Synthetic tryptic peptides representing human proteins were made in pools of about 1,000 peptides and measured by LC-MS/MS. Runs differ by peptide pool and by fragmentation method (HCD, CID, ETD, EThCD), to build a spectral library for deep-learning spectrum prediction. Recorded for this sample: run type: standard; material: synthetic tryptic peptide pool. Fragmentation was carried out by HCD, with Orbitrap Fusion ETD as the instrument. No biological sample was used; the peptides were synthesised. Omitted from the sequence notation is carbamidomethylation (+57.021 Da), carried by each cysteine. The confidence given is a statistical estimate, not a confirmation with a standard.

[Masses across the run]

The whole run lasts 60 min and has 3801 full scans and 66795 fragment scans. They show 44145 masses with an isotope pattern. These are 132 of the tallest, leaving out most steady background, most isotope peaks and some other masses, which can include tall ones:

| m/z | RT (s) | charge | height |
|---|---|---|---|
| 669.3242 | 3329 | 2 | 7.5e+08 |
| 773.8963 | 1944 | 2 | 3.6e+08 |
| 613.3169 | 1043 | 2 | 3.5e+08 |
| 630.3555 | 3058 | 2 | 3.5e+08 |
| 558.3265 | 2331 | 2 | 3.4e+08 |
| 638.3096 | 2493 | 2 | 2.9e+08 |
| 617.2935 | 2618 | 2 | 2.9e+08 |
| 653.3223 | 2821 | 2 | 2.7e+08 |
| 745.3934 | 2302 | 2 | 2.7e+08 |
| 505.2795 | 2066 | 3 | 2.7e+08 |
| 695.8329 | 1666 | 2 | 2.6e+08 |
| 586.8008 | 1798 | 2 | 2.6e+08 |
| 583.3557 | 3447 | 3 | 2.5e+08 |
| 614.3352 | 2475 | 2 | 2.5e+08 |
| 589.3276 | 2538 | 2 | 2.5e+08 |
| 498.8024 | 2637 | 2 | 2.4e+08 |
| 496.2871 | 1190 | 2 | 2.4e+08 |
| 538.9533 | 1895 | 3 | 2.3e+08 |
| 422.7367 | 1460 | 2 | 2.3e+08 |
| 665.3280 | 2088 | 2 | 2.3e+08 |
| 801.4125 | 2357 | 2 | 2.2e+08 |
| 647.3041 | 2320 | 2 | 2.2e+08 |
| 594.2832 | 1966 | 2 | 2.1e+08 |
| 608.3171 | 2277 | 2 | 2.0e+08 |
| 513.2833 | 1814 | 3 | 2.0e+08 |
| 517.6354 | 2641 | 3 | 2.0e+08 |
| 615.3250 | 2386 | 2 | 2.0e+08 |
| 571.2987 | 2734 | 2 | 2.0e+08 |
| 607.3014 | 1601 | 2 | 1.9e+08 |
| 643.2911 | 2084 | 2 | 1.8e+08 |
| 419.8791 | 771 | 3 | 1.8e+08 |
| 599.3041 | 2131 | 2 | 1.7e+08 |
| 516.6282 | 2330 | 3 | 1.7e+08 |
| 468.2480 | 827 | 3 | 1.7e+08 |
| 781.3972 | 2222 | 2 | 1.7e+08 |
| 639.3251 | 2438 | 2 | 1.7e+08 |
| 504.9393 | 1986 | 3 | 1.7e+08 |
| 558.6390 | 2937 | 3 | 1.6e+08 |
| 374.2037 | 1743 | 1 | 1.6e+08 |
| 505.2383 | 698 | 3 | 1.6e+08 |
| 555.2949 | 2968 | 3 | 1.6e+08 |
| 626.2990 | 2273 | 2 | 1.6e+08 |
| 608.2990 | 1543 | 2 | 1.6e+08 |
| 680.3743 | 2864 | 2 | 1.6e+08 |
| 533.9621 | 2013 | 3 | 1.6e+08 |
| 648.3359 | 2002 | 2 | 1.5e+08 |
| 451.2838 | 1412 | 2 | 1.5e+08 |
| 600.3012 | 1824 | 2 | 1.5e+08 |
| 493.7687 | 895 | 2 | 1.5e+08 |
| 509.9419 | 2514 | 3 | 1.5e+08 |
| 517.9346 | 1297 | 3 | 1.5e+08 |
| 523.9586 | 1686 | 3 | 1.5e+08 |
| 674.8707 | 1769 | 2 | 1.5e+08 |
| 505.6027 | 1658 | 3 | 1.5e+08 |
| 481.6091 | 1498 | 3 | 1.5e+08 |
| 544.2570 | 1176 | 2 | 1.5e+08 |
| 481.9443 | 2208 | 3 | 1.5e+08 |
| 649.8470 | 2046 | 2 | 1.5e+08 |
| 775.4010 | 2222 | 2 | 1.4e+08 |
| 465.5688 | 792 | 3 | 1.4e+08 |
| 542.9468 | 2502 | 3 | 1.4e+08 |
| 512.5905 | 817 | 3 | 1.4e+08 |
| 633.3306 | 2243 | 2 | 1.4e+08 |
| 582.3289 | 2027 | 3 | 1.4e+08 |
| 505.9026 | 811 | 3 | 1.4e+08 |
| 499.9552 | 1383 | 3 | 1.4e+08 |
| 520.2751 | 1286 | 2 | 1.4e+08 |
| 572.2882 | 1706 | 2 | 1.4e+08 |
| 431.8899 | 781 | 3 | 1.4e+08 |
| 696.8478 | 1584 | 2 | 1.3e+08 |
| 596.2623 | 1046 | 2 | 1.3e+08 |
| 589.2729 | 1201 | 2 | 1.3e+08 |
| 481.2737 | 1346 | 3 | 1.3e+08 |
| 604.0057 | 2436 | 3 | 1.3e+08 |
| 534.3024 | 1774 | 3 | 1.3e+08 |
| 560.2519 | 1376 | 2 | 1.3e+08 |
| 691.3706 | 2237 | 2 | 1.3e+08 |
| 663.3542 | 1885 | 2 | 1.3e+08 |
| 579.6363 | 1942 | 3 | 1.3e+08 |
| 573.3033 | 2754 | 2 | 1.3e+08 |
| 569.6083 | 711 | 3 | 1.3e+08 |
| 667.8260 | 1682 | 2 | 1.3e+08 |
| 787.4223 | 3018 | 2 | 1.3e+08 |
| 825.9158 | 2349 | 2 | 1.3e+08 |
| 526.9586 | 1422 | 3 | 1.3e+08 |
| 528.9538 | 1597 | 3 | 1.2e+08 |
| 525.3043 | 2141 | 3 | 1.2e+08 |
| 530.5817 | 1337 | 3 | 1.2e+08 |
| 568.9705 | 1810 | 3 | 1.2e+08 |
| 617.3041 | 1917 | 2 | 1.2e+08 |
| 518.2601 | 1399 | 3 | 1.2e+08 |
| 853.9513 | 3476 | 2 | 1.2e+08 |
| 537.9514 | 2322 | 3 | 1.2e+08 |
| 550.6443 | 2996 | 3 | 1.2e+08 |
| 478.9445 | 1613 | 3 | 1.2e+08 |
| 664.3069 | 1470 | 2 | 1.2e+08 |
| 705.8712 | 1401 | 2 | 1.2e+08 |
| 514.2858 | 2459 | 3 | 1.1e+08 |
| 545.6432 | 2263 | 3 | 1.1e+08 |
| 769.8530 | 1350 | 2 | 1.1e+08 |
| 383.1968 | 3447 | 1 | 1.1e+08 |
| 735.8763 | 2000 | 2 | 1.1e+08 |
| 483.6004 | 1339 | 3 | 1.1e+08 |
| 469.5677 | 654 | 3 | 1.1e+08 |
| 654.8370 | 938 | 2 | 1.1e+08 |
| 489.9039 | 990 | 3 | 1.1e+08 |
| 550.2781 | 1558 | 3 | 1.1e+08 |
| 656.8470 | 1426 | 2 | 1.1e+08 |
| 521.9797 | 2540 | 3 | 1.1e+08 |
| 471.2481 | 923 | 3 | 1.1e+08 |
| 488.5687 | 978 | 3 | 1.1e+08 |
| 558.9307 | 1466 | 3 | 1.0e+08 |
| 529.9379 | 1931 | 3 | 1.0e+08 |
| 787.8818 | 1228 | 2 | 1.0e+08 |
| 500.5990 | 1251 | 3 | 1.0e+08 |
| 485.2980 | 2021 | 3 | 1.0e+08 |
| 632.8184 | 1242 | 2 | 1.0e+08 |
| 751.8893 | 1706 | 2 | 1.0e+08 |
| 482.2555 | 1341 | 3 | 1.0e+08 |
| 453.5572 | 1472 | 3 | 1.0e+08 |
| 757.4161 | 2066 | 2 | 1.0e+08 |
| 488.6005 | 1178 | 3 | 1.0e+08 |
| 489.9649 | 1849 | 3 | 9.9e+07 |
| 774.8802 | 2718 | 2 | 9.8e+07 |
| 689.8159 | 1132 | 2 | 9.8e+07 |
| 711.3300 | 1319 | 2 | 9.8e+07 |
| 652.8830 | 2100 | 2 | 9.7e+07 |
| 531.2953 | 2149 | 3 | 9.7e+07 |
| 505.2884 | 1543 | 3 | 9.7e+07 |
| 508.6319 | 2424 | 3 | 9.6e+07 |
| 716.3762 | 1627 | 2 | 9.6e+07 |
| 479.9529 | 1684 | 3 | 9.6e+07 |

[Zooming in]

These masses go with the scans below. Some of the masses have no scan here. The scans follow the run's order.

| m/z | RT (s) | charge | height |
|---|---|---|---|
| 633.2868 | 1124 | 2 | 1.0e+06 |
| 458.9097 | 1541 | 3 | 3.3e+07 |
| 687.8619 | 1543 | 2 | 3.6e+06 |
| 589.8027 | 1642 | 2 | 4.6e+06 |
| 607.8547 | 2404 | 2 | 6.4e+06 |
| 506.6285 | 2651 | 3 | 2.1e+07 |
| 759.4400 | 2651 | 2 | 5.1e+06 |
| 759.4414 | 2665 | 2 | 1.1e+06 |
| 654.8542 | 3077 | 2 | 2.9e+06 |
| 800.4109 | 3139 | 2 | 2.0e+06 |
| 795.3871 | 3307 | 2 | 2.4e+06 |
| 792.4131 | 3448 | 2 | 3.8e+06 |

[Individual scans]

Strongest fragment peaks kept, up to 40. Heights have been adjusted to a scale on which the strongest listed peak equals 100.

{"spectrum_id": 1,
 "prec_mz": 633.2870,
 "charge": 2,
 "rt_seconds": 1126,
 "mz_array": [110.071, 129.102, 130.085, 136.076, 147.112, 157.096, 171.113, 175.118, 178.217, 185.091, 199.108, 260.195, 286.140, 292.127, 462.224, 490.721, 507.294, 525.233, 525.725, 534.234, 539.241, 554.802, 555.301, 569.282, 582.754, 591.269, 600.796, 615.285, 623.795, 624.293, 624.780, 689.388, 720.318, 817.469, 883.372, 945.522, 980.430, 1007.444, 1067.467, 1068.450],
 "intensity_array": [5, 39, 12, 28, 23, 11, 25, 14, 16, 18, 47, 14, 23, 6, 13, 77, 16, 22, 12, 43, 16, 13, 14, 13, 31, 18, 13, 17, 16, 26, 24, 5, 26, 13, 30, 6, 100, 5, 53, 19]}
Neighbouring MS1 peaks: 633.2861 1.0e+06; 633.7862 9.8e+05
Interpreted peaks:
* 175.12 = y1 +R
* 462.22 = y4 +TGE
* 591.27 = y5 +E
* 720.32 = y6 +E
* 883.37 = y7 +Y
* 980.43 = y8 +P
* 490.72 = y8^2
* 1067.47 = y9 +S
* 534.23 = y9^2
* 582.75 = y10^2 +P
* 199.11 = b2 +TP
* 286.14 = b3 +S
* 525.23 = y9-H2O^2
* 525.73 = y9-NH3^2
* 171.11 = a2
* 624.29 = precursor-H2O^2
* 624.78 = precursor-NH3^2
* 157.10 = int(PS-CO)
* 185.09 = int(PS)
* 136.08 = imm Y
Sequences that fit:
1. TPSPYEETGER (prob. 99%)

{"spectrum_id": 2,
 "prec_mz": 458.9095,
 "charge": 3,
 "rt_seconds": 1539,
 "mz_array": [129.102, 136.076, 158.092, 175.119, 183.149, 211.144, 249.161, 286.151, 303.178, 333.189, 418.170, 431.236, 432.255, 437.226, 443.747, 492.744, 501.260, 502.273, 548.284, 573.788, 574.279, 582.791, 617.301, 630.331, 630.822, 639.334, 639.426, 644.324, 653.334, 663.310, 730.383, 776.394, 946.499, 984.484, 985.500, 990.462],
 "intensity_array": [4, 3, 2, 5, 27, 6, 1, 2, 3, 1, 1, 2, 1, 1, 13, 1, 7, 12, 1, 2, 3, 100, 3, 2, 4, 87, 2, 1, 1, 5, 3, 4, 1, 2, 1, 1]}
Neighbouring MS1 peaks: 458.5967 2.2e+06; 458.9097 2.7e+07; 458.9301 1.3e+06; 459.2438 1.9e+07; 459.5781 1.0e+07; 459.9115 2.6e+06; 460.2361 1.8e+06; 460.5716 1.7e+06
Interpreted peaks:
* 175.12 = y1 +R
* 303.18 = y3 +GA
* 431.24 = y4 +Q
* 502.27 = y5 +A
* 617.30 = y6 +D
* 730.38 = y7 +L
* 443.75 = y8^2 +R
* 501.26 = y9^2 +D
* 582.79 = y10^2 +Y
* 639.33 = y11^2 +L
* 211.14 = b2 +PL
* 437.23 = b7^2
* 158.09 = y1-NH3
* 286.15 = y3-NH3
* 984.48 = y9-NH3
* 492.74 = y9-NH3^2
* 573.79 = y10-H2O^2
* 574.28 = y10-NH3^2
* 630.33 = y11-H2O^2
* 630.82 = y11-NH3^2
* 183.15 = a2
* 548.28 = int(LYDR)
* 136.08 = imm Y
* 985.50 = y9-NH3 13C
Sequences that fit:
1. PLYDRLDAQGAR (prob. 99%)

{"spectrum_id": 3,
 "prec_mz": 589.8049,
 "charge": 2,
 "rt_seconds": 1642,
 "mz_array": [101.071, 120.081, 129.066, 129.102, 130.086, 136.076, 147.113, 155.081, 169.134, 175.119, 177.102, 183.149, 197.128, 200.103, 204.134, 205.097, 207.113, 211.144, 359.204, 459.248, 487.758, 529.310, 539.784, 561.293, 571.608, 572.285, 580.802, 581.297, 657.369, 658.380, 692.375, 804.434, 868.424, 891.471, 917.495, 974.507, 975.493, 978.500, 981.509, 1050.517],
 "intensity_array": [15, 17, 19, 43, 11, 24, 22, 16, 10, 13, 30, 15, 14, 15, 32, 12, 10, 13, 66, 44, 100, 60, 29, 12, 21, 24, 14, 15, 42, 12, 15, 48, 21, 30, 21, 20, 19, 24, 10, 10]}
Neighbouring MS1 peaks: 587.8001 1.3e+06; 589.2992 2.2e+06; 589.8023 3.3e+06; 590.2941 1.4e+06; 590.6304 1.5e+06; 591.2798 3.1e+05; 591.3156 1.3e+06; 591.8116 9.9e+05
Interpreted peaks:
* 147.11 = y1 +K
* 204.13 = y2 +G
* 692.38 = y6
* 917.50 = y8 +PQ
* 459.25 = y8^2
* 974.51 = y9 +G
* 487.76 = y9^2
* 561.29 = y10^2 +F
* 205.10 = b2 +GF
* 129.10 = y1-H2O
* 130.09 = y1-NH3
* 177.10 = a2
* 580.80 = precursor-H2O^2
* 101.07 = imm Q
* 120.08 = imm F
* 581.30 = precursor-H2O^2 13C
Sequences that fit:
1. GFGPQCKSIGK (prob. 99%)

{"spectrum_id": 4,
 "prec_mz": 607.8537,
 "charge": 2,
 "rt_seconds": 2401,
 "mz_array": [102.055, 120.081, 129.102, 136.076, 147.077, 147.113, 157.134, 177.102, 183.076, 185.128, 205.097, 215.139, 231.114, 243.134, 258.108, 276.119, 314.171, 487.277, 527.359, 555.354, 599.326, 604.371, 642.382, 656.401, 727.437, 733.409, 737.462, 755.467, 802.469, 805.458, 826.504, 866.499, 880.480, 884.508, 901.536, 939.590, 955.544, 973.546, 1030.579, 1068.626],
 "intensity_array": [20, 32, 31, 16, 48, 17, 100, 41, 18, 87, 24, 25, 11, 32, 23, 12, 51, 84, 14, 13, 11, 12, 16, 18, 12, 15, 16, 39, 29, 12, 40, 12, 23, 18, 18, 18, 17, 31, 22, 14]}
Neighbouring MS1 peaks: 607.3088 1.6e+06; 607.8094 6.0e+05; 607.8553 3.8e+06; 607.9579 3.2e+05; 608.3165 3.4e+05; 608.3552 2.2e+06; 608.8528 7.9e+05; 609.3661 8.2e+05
Interpreted peaks:
* 147.08 = y2 +AG
* 276.12 = y3 +E
* 802.47 = y8
* 901.54 = y9 +V
* 1030.58 = y10 +E
* 185.13 = b2 +AL
* 314.17 = b3 +E
* 642.38 = b6 +VTK
* 755.47 = b7 +L
* 826.50 = b8 +A
* 939.59 = b9 +I
* 1068.63 = b10 +E
* 258.11 = y3-H2O
* 884.51 = y9-NH3
* 737.46 = b7-H2O
* 157.13 = a2
* 215.14 = int(LE-CO)
* 243.13 = int(LE)
* 102.06 = imm E
Sequences that fit:
1. ALEVTKLAIEAG (prob. 99%)

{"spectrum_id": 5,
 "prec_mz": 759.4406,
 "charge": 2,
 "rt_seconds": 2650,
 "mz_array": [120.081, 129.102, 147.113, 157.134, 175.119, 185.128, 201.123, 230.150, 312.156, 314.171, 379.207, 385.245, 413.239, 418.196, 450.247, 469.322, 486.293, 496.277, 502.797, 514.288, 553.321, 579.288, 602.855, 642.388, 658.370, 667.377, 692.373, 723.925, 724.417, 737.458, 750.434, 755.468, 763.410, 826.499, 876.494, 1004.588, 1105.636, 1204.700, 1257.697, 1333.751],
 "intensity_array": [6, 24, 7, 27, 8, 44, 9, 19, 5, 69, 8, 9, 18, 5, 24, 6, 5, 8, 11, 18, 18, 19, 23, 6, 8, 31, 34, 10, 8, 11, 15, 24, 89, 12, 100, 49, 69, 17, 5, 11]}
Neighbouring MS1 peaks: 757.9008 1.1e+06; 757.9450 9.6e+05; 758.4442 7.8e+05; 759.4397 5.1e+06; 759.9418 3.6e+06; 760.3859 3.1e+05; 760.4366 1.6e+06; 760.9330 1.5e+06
Relative to scan 4, this peptide measures about 303.17 Da heavier. The peaks in common include scan 4's b2, b3, b6, b7 and b8. Moved by the same mass: that scan's y2 to 450.25 (y4 here), y3 to 579.29 (y5 here), y8 to 1105.64 (y10 here), y9 to 1204.70 (y11 here), y10 to 1333.75 (y12 here).
Interpreted peaks:
* 175.12 = y1 +R
* 379.21 = y3 +GF
* 450.25 = y4 +A
* 579.29 = y5 +E
* 692.37 = y6 +I
* 763.41 = y7 +A
* 876.49 = y8 +L
* 1004.59 = y9 +K
* 502.80 = y9^2
* 1105.64 = y10 +T
* 553.32 = y10^2
* 1204.70 = y11 +V
* 602.86 = y11^2
* 1333.75 = y12 +E
* 667.38 = y12^2
* 723.93 = y13^2 +L
* 185.13 = b2 +AL
* 314.17 = b3 +E
* 413.24 = b4 +V
* 514.29 = b5 +T
* 642.39 = b6 +K
* 755.47 = b7 +L
* 826.50 = b8 +A
* 658.37 = y12-H2O^2
* 496.28 = b5-H2O
* 737.46 = b7-H2O
* 157.13 = a2
* 385.25 = a4
* 486.29 = a5
* 750.43 = precursor-H2O^2
* 201.12 = int(VT)
* 230.15 = int(TK)
* 120.08 = imm F
* 724.42 = y13^2 13C
Sequences that fit:
1. ALEVTKLAIEAGFR (prob. 99%)

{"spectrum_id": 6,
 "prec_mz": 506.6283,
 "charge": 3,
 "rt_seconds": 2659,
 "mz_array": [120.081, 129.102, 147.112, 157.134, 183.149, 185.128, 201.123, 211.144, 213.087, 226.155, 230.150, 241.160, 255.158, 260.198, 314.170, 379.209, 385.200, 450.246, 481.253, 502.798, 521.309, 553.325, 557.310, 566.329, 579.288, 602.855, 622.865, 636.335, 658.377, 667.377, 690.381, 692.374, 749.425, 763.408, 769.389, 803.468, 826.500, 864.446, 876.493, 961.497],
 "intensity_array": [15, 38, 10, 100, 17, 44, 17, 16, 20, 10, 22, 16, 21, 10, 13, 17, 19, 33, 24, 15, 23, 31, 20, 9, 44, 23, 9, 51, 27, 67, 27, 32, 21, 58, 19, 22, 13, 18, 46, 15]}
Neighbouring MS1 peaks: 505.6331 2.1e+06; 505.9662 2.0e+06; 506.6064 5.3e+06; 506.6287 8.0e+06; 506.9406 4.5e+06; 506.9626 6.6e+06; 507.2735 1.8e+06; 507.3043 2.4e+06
The same neutral mass as scan 5, in a different charge state and at about the same time. Shared peaks include scan 5's y5, y6, y7, y8, y9^2, y10^2, y11^2 and y12^2.
Interpreted peaks:
* 379.21 = y3 +GFR
* 450.25 = y4 +A
* 579.29 = y5 +E
* 692.37 = y6 +I
* 763.41 = y7 +A
* 876.49 = y8 +L
* 502.80 = y9^2 +K
* 553.33 = y10^2 +T
* 602.86 = y11^2 +V
* 667.38 = y12^2 +E
* 185.13 = b2 +AL
* 314.17 = b3 +E
* 826.50 = b8
* 658.38 = y12-H2O^2
* 157.13 = a2
* 201.12 = int(VT)
* 230.15 = int(TK)
* 120.08 = imm F
Sequences that fit:
1. ALEVTKLAIEAGFR (prob. 99%)

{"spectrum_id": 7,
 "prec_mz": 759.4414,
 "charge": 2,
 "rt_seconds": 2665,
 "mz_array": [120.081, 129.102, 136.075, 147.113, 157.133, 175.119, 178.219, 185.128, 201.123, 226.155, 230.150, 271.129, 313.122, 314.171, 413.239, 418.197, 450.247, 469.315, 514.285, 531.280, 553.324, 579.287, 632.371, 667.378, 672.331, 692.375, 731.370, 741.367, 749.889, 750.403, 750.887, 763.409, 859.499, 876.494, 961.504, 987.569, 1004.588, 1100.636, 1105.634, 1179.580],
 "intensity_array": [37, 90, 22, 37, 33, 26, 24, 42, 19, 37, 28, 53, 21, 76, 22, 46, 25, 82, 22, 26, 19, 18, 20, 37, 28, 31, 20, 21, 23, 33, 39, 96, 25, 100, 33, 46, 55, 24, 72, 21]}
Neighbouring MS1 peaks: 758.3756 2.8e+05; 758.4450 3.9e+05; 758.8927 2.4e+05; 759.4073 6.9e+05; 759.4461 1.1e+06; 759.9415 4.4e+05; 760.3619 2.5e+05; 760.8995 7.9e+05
Same precursor as scan 5 and at about the same time. Recurring here: that scan's y5, y6, y7, y8, y9, y10, y10^2 and y12^2.
Interpreted peaks:
* 175.12 = y1 +R
* 450.25 = y4 +AGF
* 579.29 = y5 +E
* 692.38 = y6 +I
* 763.41 = y7 +A
* 876.49 = y8 +L
* 1004.59 = y9 +K
* 1105.63 = y10 +T
* 553.32 = y10^2
* 667.38 = y12^2 +EV
* 185.13 = b2 +AL
* 314.17 = b3 +E
* 413.24 = b4 +V
* 514.29 = b5 +T
* 987.57 = y9-NH3
* 157.13 = a2
* 201.12 = int(VT)
* 230.15 = int(TK)
* 120.08 = imm F
Sequences that fit:
1. ALEVTKLAIEAGFR (prob. 99%)

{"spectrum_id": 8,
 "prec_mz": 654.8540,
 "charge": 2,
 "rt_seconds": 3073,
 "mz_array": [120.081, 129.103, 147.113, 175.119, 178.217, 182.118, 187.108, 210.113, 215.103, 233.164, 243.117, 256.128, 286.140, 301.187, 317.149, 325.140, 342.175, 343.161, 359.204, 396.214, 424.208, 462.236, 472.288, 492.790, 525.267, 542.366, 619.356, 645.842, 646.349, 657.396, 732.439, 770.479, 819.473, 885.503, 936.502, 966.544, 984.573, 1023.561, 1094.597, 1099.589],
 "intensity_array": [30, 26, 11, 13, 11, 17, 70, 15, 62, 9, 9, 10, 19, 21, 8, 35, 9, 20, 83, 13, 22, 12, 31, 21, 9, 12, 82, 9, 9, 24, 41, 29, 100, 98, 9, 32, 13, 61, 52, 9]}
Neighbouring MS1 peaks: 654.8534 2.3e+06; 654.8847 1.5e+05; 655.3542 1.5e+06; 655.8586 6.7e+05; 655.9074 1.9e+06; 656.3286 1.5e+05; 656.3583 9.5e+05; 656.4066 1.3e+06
Interpreted peaks:
* 175.12 = y1 +R
* 359.20 = y3 +PS
* 472.29 = y4 +I
* 619.36 = y5 +F
* 732.44 = y6 +I
* 819.47 = y7 +S
* 966.54 = y8 +F
* 1023.56 = y9 +G
* 1094.60 = y10 +A
* 215.10 = b2 +DV
* 286.14 = b3 +A
* 343.16 = b4 +G
* 342.18 = y3-NH3
* 187.11 = a2
* 645.84 = precursor-H2O^2
* 120.08 = imm F
* 646.35 = precursor-H2O^2 13C
Sequences that fit:
1. DVAGFSIFIPSR (prob. 99%)

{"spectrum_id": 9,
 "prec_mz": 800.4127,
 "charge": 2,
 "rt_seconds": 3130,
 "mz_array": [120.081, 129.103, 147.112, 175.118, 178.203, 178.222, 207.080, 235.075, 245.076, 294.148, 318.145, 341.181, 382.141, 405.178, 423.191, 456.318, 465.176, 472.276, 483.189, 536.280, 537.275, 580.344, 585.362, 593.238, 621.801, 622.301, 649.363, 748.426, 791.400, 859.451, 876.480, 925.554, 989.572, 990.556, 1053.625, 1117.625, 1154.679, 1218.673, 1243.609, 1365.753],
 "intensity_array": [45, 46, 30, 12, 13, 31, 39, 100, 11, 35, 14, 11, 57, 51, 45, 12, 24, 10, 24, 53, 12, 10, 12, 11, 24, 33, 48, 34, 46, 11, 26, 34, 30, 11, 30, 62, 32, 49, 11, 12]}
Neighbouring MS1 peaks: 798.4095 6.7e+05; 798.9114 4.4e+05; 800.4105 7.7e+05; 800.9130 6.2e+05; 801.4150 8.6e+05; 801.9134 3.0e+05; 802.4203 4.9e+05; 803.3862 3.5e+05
Interpreted peaks:
* 147.11 = y1 +K
* 294.15 = y2 +M[+15.9949]
* 423.19 = y3 +E
* 536.28 = y4 +I
* 649.36 = y5 +L
* 748.43 = y6 +V
* 876.48 = y7 +Q
* 989.57 = y8 +L
* 1117.63 = y10 +GA
* 1218.67 = y11 +T
* 1365.75 = y12 +F
* 235.08 = b2 +M[+15.9949]S
* 382.14 = b3 +F
* 483.19 = b4 +T
* 129.10 = y1-H2O
* 405.18 = y3-H2O
* 472.28 = y4-CH4SO
* 585.36 = y5-CH4SO
* 859.45 = y7-NH3
* 1053.63 = y10-CH4SO
* 1154.68 = y11-CH4SO
* 318.15 = b3-CH4SO
* 465.18 = b4-H2O
* 593.24 = b6-H2O
* 207.08 = a2
* 791.40 = precursor-H2O^2
* 120.08 = imm F
* 537.28 = y4 13C
Sequences that fit:
1. M[+15.9949]SFTGALQVLIEM[+15.9949]K (prob. 99%)

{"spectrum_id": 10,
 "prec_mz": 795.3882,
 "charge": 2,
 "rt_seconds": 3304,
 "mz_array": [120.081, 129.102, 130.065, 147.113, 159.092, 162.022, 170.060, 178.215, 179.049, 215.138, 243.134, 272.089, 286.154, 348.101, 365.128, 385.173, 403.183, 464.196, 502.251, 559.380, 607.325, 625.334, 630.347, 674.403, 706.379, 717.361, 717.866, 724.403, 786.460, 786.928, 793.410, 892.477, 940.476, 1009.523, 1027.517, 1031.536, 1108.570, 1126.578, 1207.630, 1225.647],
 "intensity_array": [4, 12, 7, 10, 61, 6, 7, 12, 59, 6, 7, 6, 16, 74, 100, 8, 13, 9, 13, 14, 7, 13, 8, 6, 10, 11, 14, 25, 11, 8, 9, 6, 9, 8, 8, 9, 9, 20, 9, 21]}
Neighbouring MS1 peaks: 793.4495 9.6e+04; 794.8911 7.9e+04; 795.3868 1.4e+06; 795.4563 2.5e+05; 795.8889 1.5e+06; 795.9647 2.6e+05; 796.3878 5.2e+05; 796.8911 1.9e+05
Interpreted peaks:
* 179.05 = y1 +C
* 365.13 = y2 +W
* 464.20 = y3 +V
* 403.18 = b4
* 502.25 = b5 +V
* 630.35 = b6 +K
* 793.41 = b7 +Y
* 940.48 = b8 +F
* 1027.52 = b9 +S
* 1126.58 = b10 +V
* 1225.65 = b11 +V
* 272.09 = b3-H2O
* 385.17 = b4-H2O
* 1108.57 = b10-H2O
* 1207.63 = b11-H2O
* 286.15 = int(VW)
* 120.08 = imm F
* 159.09 = imm W
Sequences that fit:
1. SDSLVKYFSVVWC (prob. 99%)

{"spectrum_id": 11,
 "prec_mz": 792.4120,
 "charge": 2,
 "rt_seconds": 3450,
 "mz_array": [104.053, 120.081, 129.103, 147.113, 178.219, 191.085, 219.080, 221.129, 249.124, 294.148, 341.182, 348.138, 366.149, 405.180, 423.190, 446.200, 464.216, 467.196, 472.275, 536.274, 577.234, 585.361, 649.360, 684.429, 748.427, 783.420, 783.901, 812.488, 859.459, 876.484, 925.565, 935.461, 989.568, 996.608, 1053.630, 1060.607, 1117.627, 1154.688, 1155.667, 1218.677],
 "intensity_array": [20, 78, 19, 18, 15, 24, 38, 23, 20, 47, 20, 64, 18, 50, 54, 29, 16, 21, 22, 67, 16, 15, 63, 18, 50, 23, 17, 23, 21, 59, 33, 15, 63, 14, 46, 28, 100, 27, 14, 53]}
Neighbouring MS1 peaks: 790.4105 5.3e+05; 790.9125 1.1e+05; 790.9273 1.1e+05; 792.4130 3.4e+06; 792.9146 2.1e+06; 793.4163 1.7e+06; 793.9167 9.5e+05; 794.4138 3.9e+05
Relative to scan 9, the neutral mass is about 16.00 Da lighter. Shared peaks include that scan's y3, y4, y5, y6, y7, y8, y10 and y11. Shifted by that mass: scan 9's b2 to 219.08, b3 to 366.15, b4 to 467.20.
Interpreted peaks:
* 147.11 = y1 +K
* 294.15 = y2 +M[+15.9949]
* 423.19 = y3 +E
* 536.27 = y4 +I
* 649.36 = y5 +L
* 748.43 = y6 +V
* 876.48 = y7 +Q
* 989.57 = y8 +L
* 1060.61 = y9 +A
* 1117.63 = y10 +G
* 1218.68 = y11 +T
* 219.08 = b2 +MS
* 366.15 = b3 +F
* 467.20 = b4 +T
* 935.46 = b9
* 129.10 = y1-H2O
* 405.18 = y3-H2O
* 472.28 = y4-CH4SO
* 585.36 = y5-CH4SO
* 684.43 = y6-CH4SO
* 812.49 = y7-CH4SO
* 859.46 = y7-NH3
* 925.57 = y8-CH4SO
* 996.61 = y9-CH4SO
* 1053.63 = y10-CH4SO
* 1154.69 = y11-CH4SO
* 348.14 = b3-H2O
* 191.09 = a2
* 783.90 = precursor-NH3^2
* 221.13 = int(FT-CO)
* 249.12 = int(FT)
* 104.05 = imm M
* 120.08 = imm F
Sequences that fit:
1. MSFTGALQVLIEM[+15.9949]K (prob. 99%)

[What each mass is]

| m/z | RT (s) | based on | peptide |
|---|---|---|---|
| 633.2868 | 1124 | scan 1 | TPSPYEETGER |
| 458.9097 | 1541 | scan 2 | PLYDRLDAQGAR |
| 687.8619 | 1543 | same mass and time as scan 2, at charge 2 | PLYDRLDAQGAR |
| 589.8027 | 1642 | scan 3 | GFGPQCKSIGK |
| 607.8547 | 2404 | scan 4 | ALEVTKLAIEAG |
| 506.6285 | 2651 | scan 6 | ALEVTKLAIEAGFR |
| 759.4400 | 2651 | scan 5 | ALEVTKLAIEAGFR |
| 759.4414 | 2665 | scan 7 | ALEVTKLAIEAGFR |
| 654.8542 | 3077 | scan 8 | DVAGFSIFIPSR |
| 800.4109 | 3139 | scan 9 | M[+15.9949]SFTGALQVLIEM[+15.9949]K |
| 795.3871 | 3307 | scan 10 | SDSLVKYFSVVWC |
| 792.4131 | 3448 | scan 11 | MSFTGALQVLIEM[+15.9949]K |